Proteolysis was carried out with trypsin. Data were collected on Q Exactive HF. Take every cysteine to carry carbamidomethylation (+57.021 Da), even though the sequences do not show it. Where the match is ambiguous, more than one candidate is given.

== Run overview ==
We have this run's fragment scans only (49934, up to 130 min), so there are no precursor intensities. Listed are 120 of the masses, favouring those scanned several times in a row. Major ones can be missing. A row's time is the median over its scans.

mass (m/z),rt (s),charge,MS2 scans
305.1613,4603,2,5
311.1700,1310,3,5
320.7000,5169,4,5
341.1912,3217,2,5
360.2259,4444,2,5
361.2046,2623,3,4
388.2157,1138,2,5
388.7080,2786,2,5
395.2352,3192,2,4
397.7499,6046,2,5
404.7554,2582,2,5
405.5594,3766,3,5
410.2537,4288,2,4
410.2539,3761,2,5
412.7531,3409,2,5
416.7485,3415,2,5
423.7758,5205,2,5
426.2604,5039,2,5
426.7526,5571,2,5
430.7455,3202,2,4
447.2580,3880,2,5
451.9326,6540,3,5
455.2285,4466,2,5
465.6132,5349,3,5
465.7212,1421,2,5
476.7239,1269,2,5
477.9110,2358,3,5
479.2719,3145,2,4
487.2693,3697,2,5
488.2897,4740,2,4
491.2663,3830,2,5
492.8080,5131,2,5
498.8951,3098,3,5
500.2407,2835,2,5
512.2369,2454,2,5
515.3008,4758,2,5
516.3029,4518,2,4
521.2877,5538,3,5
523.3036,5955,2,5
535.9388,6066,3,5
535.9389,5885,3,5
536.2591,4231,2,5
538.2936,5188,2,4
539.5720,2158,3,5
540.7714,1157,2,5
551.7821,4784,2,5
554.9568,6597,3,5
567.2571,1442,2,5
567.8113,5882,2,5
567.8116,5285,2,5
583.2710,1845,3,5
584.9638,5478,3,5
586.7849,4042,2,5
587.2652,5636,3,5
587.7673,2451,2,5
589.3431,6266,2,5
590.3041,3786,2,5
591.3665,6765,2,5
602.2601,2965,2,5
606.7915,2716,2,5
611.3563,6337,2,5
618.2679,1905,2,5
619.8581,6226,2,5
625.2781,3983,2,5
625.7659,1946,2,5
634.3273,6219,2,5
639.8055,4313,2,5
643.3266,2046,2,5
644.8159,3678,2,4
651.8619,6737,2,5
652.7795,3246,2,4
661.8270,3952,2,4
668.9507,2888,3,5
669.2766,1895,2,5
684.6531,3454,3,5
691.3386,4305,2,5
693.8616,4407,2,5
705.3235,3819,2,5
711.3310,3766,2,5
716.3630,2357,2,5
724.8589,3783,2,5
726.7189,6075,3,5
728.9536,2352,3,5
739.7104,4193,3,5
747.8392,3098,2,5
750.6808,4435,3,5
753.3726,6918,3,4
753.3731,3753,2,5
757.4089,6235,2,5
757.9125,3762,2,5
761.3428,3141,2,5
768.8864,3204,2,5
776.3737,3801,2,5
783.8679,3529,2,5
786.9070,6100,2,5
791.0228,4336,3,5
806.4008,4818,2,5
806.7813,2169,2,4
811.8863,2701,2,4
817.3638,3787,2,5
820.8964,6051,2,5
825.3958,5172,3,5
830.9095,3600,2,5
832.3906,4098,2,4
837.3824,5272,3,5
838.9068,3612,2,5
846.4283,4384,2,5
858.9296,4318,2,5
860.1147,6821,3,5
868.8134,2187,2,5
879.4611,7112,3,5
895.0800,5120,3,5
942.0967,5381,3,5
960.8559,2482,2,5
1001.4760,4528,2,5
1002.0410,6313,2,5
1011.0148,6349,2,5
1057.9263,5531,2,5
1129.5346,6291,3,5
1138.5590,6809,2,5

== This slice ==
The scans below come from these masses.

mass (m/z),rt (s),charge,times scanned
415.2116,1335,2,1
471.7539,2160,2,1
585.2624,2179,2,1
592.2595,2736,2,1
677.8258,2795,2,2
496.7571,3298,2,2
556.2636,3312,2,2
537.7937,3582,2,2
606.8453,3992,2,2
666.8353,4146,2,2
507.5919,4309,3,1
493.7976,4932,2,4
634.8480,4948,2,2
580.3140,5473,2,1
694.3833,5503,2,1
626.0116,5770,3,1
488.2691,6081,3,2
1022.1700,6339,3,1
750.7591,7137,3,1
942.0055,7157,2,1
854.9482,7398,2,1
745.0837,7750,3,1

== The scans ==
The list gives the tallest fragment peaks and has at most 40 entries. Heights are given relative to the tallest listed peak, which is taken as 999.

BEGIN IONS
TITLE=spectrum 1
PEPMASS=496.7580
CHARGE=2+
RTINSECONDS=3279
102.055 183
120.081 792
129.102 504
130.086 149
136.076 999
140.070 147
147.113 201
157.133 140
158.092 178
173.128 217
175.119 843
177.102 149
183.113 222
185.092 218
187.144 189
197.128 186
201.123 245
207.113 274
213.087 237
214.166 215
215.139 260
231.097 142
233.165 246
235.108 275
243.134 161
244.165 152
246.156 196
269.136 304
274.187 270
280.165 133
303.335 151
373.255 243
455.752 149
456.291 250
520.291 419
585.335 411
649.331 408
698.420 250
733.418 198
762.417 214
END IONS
ID: ETLEM[Oxidation]VVR [99%]
Fragment matches:
102.055,a1
158.092,y1-NH3
175.119,y1
213.087,b2-H2O
231.097,b2
274.187,y2
373.255,y3
456.291,y4-CH4SO
520.291,y4
585.335,y5-CH4SO
649.331,y5
698.420,y6-CH4SO
762.417,y6

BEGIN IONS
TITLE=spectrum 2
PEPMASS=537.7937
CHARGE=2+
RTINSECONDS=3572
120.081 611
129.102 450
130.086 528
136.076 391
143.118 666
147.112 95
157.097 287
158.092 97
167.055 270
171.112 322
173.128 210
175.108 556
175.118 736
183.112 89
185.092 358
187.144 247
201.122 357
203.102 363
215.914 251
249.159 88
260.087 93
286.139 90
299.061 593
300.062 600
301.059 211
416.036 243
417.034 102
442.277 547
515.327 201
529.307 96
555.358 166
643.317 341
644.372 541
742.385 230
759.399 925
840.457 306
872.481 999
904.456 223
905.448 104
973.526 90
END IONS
ID: TTLDEQVLR [99%]
Fragment matches:
158.092,y1-NH3
175.108,a2
175.118,y1
185.092,b2-H2O
203.102,b2
515.327,y4
644.372,y5
759.399,y6
872.481,y7
973.526,y8
Probable co-eluting peptide: AVDSM[Oxidation]IPIGR (2+), giving b2 171.112, b3 286.139, y4 442.277, y5 555.358, y8 904.456

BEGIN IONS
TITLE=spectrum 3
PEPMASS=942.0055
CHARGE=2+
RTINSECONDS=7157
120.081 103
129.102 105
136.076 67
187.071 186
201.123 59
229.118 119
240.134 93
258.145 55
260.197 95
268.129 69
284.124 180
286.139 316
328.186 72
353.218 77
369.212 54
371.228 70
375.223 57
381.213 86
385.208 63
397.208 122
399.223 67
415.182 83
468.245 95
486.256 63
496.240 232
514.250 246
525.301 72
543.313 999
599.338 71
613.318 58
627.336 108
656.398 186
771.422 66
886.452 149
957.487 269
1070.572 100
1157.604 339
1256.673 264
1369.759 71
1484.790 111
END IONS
ID: EGVIDIVSLADDIPADLK [99%]
Fragment matches:
129.102,y1-H2O
187.071,b2
201.123,internal-SL
229.118,internal-ID
258.145,a3
260.197,y2
268.129,b3-H2O
284.124,internal-PAD
286.139,b3
328.186,internal-VID
371.228,a4
375.223,y3
381.213,b4-H2O
385.208,internal-GVID
397.208,internal-DIPA
399.223,b4
415.182,internal-LADD
486.256,a5
496.240,b5-H2O
514.250,b5
525.301,y5-H2O
543.313,y5
599.338,a6
627.336,b6
656.398,y6
771.422,y7
886.452,y8
957.487,y9
1070.572,y10
1157.604,y11
1256.673,y12
1369.759,y13
1484.790,y14

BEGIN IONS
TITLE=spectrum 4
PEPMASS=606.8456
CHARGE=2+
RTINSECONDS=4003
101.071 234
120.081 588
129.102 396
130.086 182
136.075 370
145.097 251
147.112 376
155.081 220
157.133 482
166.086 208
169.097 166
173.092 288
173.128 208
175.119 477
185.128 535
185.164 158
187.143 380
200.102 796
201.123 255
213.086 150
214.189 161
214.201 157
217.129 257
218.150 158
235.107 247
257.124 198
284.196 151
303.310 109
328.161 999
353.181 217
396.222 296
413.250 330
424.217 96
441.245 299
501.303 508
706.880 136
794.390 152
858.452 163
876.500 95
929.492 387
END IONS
ID: ALVAEEVPASVK [90%]
Fragment matches:
129.102,y1-H2O
130.086,y1-NH3
147.112,y1
157.133,a2
185.128,b2
284.196,b3
501.303,y5
858.452,y8
929.492,y9

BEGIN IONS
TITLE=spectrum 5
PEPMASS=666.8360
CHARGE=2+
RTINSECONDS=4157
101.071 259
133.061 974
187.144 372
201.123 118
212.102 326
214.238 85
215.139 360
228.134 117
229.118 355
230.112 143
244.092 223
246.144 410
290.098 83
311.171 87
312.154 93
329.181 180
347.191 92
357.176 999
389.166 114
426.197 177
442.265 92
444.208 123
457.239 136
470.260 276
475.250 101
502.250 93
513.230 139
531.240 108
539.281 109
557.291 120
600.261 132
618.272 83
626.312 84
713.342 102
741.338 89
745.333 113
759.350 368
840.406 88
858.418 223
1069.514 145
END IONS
ID: IDQLSSDVQTLN [99%]
Fragment matches:
101.071,imm(Q)
133.061,y1
187.144,internal-TL-CO
201.123,a2
212.102,internal-QT-H2O
215.139,internal-TL
228.134,y2-H2O
229.118,b2
230.112,internal-QT
244.092,internal-DQ
246.144,y2
290.098,internal-SSD
329.181,a3
347.191,y3
357.176,b3
389.166,internal-SSDV
442.265,a4
444.208,internal-DQLS
457.239,y4-H2O
470.260,b4
475.250,y4
539.281,b5-H2O
557.291,b5
626.312,b6-H2O
741.338,b7-H2O
759.350,b7
840.406,b8-H2O
858.418,b8
1069.514,b10-H2O

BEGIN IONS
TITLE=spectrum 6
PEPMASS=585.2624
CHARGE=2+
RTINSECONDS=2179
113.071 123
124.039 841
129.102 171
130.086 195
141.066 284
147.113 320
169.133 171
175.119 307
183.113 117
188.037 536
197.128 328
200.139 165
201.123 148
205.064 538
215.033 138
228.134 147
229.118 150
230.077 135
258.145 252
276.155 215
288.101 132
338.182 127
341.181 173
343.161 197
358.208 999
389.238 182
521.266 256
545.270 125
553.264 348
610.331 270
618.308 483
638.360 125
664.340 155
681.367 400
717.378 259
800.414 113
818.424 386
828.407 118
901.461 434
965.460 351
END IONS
ID: GM[Oxidation]M[Oxidation]TVNDIEK [99%]
Fragment matches:
129.102,y1-H2O
130.086,y1-NH3
141.066,b2-CH4SO
147.113,y1
205.064,b2
258.145,y2-H2O
276.155,y2
288.101,b3-CH4SO
343.161,internal-NDI
389.238,y3
553.264,prec-CH4SO 2+
618.308,y5
717.378,y6
800.414,y7-H2O
818.424,y7
901.461,y8-CH4SO
965.460,y8

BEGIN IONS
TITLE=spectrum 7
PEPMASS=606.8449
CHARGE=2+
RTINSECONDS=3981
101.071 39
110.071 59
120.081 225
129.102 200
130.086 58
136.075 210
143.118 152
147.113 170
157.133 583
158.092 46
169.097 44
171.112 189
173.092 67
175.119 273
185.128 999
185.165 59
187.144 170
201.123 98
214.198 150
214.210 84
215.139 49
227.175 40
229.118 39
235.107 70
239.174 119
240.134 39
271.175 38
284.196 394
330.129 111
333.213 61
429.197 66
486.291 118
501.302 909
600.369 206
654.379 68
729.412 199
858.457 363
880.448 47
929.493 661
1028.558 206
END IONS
The same precursor as scan 4 and at about the same time. Recurring here: that scan's b2, b3, y1, y5, y8 and y9.
ID: ALVAEEVPASVK [99%]
Fragment matches:
129.102,y1-H2O
130.086,y1-NH3
143.118,internal-VA-CO
147.113,y1
157.133,a2
169.097,internal-PA
171.112,internal-VA
185.128,b2
201.123,internal-EV-CO
229.118,internal-EV
284.196,b3
330.129,internal-AEE
333.213,y3
429.197,internal-VAEE
501.302,y5
600.369,y6
729.412,y7
858.457,y8
929.493,y9
1028.558,y10

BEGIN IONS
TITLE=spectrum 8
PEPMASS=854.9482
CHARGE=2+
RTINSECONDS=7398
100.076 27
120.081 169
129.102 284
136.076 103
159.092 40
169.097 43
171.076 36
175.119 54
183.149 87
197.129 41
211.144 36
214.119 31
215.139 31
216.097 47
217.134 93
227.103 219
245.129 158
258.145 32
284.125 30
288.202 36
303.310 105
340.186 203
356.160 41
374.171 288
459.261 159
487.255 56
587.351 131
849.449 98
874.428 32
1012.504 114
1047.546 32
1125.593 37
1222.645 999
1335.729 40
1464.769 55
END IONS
ID: FPQ[Deamidated]LPLYFDLGELR [99%]
Fragment matches:
120.081,imm(F)
136.076,imm(Y)
175.119,y1
183.149,internal-LP-CO
211.144,internal-LP
217.134,a2
227.103,internal-PQ[Deamidated]
245.129,b2
288.202,y2
340.186,internal-PQ[Deamidated]L
356.160,b3-H2O
374.171,b3
459.261,a4
487.255,b4
587.351,y5
849.449,y7
1012.504,y8
1125.593,y9
1222.645,y10
1335.729,y11
1464.769,y12

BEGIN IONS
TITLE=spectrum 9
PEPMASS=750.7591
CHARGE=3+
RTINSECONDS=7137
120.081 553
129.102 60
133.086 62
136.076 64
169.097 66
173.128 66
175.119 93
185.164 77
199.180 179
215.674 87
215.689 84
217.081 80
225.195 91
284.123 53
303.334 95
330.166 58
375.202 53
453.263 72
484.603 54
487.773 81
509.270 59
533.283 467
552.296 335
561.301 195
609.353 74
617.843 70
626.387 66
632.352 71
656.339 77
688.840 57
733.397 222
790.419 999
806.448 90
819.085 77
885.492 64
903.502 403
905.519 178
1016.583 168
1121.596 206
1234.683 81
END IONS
ID: QLGHSGLLVSEIILGTVPFGGR [90%]
Fragment matches:
120.081,imm(F)
175.119,y1
217.081,internal-SE
330.166,internal-SEI
453.263,b9 2+
487.773,b10-H2O 2+
533.283,y5
552.296,b11-H2O 2+
561.301,b11 2+
617.843,b12 2+
632.352,y6
733.397,y7
790.419,y8
806.448,b8
885.492,y9-H2O
903.502,y9
905.519,b9
1016.583,y10
1121.596,b11
1234.683,b12

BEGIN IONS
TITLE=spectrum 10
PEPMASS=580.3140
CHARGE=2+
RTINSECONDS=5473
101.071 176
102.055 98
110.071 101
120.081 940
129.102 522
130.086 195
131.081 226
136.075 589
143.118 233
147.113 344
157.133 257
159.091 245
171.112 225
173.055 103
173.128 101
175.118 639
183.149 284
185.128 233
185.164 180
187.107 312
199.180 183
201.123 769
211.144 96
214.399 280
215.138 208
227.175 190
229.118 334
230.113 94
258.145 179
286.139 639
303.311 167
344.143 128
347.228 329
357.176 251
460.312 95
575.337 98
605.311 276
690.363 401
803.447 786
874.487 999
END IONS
ID: GDIALDDISLK [99%]
Fragment matches:
129.102,y1-H2O
130.086,y1-NH3
147.113,y1
173.055,b2
258.145,a3
286.139,b3
344.143,internal-LDD
347.228,y3
357.176,b4
460.312,y4
575.337,y5
690.363,y6
803.447,y7
874.487,y8

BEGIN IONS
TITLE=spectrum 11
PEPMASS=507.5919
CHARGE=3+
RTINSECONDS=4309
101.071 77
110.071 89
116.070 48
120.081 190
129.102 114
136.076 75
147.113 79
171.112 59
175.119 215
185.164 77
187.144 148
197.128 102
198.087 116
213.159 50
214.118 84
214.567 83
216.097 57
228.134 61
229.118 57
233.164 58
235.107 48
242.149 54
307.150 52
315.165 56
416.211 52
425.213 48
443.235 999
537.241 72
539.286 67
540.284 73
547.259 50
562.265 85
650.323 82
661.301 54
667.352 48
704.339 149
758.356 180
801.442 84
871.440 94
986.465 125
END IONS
ID: IGGVAHDLPNGWER [99%]
Fragment matches:
110.071,imm(H)
171.112,b2
175.119,y1
214.118,internal-GGV
228.134,b3
547.259,y4
562.265,y9 2+
650.323,b7
661.301,y5
704.339,y13 2+
758.356,y6
871.440,y7
986.465,y8

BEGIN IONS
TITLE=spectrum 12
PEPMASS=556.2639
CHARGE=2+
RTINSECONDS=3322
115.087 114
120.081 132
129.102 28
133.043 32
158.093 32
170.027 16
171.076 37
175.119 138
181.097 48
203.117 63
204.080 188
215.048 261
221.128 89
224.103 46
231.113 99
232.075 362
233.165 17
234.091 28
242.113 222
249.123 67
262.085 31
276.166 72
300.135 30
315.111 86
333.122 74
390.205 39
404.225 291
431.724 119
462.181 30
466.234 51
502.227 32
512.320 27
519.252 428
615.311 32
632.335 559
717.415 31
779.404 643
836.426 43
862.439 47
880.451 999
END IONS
ID: ACTFLN[Deamidated]QTR [95%]
Fragment matches:
120.081,imm(F)
133.043,imm(C(cam))
158.093,y1-NH3
175.119,y1
204.080,a2
221.128,internal-TF-CO
231.113,internal-TF-H2O
232.075,b2
234.091,internal-CT-CO
249.123,internal-TF
262.085,internal-CT
276.166,y2
315.111,b3-H2O
333.122,b3
390.205,y6 2+
404.225,y3
431.724,y7-H2O 2+
462.181,b4-H2O
502.227,y4-NH3
519.252,y4
615.311,y5-NH3
632.335,y5
779.404,y6
862.439,y7-H2O
880.451,y7

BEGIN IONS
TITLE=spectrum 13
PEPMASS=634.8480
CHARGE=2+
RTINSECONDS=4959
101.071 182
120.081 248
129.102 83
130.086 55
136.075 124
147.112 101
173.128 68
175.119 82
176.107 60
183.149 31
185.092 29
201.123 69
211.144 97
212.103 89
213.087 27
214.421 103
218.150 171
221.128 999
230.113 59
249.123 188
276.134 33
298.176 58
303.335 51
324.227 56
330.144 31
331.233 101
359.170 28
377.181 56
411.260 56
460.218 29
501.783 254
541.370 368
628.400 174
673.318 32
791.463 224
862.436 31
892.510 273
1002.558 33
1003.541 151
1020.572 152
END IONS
ID: TFQTYSPLIAK [99%]
Fragment matches:
101.071,imm(Q)
120.081,imm(F)
129.102,y1-H2O
130.086,y1-NH3
136.075,imm(Y)
147.112,y1
183.149,internal-PL-CO
185.092,internal-SP
201.123,y2-NH3
211.144,internal-PL
212.103,internal-QT-H2O
218.150,y2
221.128,a2
230.113,internal-QT
249.123,b2
276.134,internal-FQ
298.176,internal-SPL
324.227,internal-PLI
331.233,y3
359.170,b3-H2O
377.181,b3
411.260,internal-SPLI
460.218,b4-H2O
501.783,y9-H2O 2+
541.370,y5
628.400,y6
791.463,y7
892.510,y8
1002.558,y9-H2O
1003.541,y9-NH3
1020.572,y9

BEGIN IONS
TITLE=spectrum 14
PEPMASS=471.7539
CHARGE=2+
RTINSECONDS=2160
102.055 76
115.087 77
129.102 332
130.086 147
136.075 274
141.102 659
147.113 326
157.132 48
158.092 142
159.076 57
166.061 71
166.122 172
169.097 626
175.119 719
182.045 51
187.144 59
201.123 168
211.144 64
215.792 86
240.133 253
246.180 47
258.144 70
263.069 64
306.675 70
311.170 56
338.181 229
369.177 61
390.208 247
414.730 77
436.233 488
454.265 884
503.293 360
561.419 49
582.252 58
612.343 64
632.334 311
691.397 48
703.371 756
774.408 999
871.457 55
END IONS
ID: APAAELTNR [99%]
Fragment matches:
102.055,imm(E)
141.102,a2
158.092,y1-NH3
169.097,b2
175.119,y1
240.133,b3
311.170,b4
369.177,internal-PAAE
390.208,y3
436.233,y8 2+
503.293,y4
632.334,y5
703.371,y6
774.408,y7
871.457,y8

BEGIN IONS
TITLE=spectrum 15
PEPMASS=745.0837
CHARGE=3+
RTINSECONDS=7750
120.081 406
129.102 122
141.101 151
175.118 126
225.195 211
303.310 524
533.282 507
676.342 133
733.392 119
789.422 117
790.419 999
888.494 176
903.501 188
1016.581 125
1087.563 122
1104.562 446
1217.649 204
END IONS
Against scan 9, the neutral mass is about 17.03 Da lighter. The peaks in common include that scan's y1, y5, y7, y8, y9 and y10. Moved by the same mass: scan 9's b8 to 789.422, b9 to 888.494, b11 to 1104.562, b12 to 1217.649.
ID: [Gln->pyro-Glu]-QLGHSGLLVSEIILGTVPFGGR [90%]
Fragment matches:
120.081,imm(F)
175.118,y1
533.282,y5
676.342,b7
733.392,y7
789.422,b8
790.419,y8
888.494,b9
903.501,y9
1016.581,y10
1104.562,b11
1217.649,b12

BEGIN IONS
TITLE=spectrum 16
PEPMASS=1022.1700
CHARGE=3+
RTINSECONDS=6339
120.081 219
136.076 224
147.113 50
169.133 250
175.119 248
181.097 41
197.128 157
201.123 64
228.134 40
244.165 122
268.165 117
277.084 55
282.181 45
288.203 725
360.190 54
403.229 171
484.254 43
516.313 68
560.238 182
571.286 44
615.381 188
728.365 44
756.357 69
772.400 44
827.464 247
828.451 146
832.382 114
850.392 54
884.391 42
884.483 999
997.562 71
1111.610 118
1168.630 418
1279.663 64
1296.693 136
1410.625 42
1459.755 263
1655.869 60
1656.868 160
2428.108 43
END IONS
ID: ATLSFSN[Deamidated]GAPSVEM[Oxidation]PVYQGNIGPDVIDIR [90%]
Fragment matches:
120.081,imm(F)
136.076,imm(Y)
169.133,internal-PV-CO
175.119,y1
197.128,internal-PV
201.123,internal-LS
228.134,internal-NI
268.165,b3-H2O
277.084,internal-EM[Oxidation]
288.203,y2
360.190,internal-PVY
403.229,y3
516.313,y4
560.238,internal-PSVEM[Oxidation]
615.381,y5
827.464,y7
828.451,y15 2+
832.382,b9-H2O
850.392,b9
884.483,y8
997.562,y9
1111.610,y10
1168.630,y11
1279.663,y12-NH3
1296.693,y12
1459.755,y13
1655.869,y15

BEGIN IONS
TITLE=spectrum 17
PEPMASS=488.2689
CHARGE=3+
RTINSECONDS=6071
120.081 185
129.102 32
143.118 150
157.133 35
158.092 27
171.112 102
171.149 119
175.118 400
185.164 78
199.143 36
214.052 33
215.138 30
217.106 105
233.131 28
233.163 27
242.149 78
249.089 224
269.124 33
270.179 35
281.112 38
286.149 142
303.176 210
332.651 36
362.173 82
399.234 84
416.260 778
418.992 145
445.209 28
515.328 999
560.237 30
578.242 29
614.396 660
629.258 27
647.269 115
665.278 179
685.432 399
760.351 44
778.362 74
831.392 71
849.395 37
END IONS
ID: TM[Oxidation]ITDSLAVVLQR [99%]
Fragment matches:
143.118,internal-AV-CO
158.092,y1-NH3
171.112,internal-AV
171.149,internal-VV-CO
175.118,y1
199.143,internal-VV
215.138,internal-IT
242.149,internal-LQ
249.089,b2
270.179,internal-AVV
286.149,y2-NH3
303.176,y2
362.173,b3
399.234,y3-NH3
416.260,y3
445.209,b4-H2O
515.328,y4
560.237,b5-H2O
578.242,b5
614.396,y5
647.269,b6-H2O
665.278,b6
685.432,y6
760.351,b7-H2O
778.362,b7
831.392,b8-H2O
849.395,b8

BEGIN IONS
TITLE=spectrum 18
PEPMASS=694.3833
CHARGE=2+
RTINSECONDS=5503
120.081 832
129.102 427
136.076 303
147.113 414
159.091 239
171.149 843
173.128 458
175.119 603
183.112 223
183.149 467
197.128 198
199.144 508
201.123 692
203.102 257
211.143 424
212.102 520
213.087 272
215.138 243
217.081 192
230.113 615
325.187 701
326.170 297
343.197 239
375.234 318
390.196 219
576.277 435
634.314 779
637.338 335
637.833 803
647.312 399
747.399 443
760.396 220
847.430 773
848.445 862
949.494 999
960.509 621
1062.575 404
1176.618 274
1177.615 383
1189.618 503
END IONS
ID: VVTQLSLAWQDK [99%]
Fragment matches:
129.102,y1-H2O
147.113,y1
159.091,imm(W)
171.149,a2
199.144,b2
325.187,internal-TQL-H2O
343.197,internal-TQL
390.196,y3
576.277,y4
647.312,y5
760.396,y6
847.430,y7
960.509,y8
1189.618,y10

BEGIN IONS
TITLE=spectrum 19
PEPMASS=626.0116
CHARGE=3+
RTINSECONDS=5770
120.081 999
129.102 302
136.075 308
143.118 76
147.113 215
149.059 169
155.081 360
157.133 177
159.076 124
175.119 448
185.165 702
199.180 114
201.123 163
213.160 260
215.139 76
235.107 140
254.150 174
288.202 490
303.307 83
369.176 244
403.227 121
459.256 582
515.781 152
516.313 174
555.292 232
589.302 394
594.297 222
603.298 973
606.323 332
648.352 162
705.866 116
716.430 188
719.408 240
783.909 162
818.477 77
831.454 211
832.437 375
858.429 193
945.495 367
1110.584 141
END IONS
ID: VIPGVN[Deamidated]GKYEVLFPSGAK [99%]
Fragment matches:
120.081,imm(F)
129.102,y1-H2O
136.075,imm(Y)
147.113,y1
155.081,internal-PG
185.165,a2
201.123,y2-NH3
213.160,b2
254.150,internal-PGV
369.176,internal-PGVN[Deamidated]
459.256,y5
555.292,y16 3+
589.302,y6-NH3
606.323,y6
648.352,y12 2+
705.866,y13 2+
719.408,y7
783.909,y15 2+
818.477,y8
832.437,y16 2+
1110.584,y10

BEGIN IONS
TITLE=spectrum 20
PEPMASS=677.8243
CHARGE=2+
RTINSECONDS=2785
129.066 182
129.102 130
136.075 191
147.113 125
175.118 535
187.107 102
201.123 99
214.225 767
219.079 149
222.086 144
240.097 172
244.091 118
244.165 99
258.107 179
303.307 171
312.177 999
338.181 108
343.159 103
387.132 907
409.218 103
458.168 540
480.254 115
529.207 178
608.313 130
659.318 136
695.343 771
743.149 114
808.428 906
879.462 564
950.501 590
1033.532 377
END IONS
ID: EQM[Oxidation]AALSQAAYR [99%]
Fragment matches:
136.075,imm(Y)
175.118,y1
201.123,internal-LS
219.079,internal-M[Oxidation]A
240.097,b2-H2O
258.107,b2
338.181,y2
387.132,b3-H2O
409.218,y3
458.168,b4-H2O
480.254,y4
529.207,b5-H2O
608.313,y5
695.343,y6
808.428,y7
879.462,y8
950.501,y9
1033.532,y10-CH4SO

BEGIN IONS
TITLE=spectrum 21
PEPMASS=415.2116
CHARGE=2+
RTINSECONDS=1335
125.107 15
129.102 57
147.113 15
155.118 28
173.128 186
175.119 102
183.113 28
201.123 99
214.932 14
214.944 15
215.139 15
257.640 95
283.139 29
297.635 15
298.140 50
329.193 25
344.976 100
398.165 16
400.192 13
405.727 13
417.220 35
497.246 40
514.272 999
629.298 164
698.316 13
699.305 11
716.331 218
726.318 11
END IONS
ID: LSDPNQR [99%]
Fragment matches:
173.128,a2
175.119,y1
183.113,b2-H2O
201.123,b2
257.640,y4 2+
298.140,b3-H2O
400.192,y3-NH3
417.220,y3
497.246,y4-NH3
514.272,y4
629.298,y5
698.316,y6-H2O
699.305,y6-NH3
716.331,y6

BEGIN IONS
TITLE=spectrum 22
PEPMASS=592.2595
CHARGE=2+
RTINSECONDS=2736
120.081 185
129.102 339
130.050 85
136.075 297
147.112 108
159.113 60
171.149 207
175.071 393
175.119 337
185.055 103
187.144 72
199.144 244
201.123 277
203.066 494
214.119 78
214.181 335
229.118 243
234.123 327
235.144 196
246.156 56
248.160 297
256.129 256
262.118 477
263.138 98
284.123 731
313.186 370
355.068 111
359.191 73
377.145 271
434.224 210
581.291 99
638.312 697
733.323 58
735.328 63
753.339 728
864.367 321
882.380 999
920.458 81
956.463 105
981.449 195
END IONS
ID: DSVEDGFGETK [99%]
Fragment matches:
120.081,imm(F)
129.102,y1-H2O
147.112,y1
175.071,a2
185.055,b2-H2O
201.123,internal-VE-CO
203.066,b2
229.118,internal-VE
248.160,y2
262.118,internal-GFG
284.123,b3-H2O
359.191,y3-H2O
377.145,internal-DGFG
434.224,y4
581.291,y5
638.312,y6
735.328,y7-H2O
753.339,y7
864.367,y8-H2O
882.380,y8
981.449,y9

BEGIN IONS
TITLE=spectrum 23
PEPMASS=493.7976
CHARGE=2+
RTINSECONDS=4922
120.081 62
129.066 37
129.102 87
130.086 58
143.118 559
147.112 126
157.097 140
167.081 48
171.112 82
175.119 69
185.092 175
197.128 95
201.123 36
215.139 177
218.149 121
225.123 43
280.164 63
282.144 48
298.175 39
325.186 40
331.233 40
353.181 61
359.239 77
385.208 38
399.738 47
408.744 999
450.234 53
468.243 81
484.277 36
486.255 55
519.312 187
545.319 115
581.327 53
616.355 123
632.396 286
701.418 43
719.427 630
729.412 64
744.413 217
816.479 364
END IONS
ID: GIPSLSTIAK [99%]
Fragment matches:
129.102,y1-H2O
130.086,y1-NH3
143.118,a2
147.112,y1
157.097,internal-PS-CO
167.081,internal-PS-H2O
171.112,b2
185.092,internal-PS
197.128,internal-TI-H2O
201.123,y2-NH3
215.139,internal-TI
218.149,y2
280.164,internal-IPS-H2O
298.175,internal-IPS
331.233,y3
385.208,internal-PSLS
399.738,y8-H2O 2+
408.744,y8 2+
486.255,internal-PSLST
519.312,y5
632.396,y6
701.418,y7-H2O
719.427,y7
816.479,y8

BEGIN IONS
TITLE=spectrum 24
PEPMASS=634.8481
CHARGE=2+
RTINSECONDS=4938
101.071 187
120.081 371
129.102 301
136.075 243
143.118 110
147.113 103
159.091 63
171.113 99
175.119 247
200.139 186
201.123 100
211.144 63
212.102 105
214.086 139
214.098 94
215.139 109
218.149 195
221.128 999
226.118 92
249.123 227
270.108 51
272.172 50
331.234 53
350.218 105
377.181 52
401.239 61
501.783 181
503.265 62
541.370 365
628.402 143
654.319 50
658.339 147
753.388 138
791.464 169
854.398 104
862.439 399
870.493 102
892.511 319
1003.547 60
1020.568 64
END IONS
The same precursor as scan 13 and at about the same time. Shared peaks include scan 13's y1, y2, y3, y5, y6, y7, y8 and y9.
ID: TFQTYSPLIAK [99%]
Fragment matches:
101.071,imm(Q)
120.081,imm(F)
129.102,y1-H2O
136.075,imm(Y)
147.113,y1
200.139,y2-H2O
201.123,y2-NH3
211.144,internal-PL
218.149,y2
221.128,a2
249.123,b2
331.234,y3
377.181,b3
501.783,y9-H2O 2+
541.370,y5
628.402,y6
791.464,y7
892.511,y8
1003.547,y9-NH3
1020.568,y9

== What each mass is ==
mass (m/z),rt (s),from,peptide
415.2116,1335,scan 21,LSDPNQR
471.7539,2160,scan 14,APAAELTNR
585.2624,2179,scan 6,GM[Oxidation]M[Oxidation]TVNDIEK
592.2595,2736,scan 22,DSVEDGFGETK
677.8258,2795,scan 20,EQM[Oxidation]AALSQAAYR
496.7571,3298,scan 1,ETLEM[Oxidation]VVR
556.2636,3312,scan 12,ACTFLN[Deamidated]QTR
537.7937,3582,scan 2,TTLDEQVLR
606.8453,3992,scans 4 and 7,ALVAEEVPASVK
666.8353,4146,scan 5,IDQLSSDVQTLN
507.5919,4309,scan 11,IGGVAHDLPNGWER
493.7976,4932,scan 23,GIPSLSTIAK
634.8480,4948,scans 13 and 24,TFQTYSPLIAK
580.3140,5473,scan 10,GDIALDDISLK
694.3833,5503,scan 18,VVTQLSLAWQDK
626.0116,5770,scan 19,VIPGVN[Deamidated]GKYEVLFPSGAK
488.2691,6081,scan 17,TM[Oxidation]ITDSLAVVLQR
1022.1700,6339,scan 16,ATLSFSN[Deamidated]GAPSVEM[Oxidation]PVYQGNIGPDVIDIR
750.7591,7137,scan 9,QLGHSGLLVSEIILGTVPFGGR
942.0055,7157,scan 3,EGVIDIVSLADDIPADLK
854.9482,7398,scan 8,FPQ[Deamidated]LPLYFDLGELR
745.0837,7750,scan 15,[Gln->pyro-Glu]-QLGHSGLLVSEIILGTVPFGGR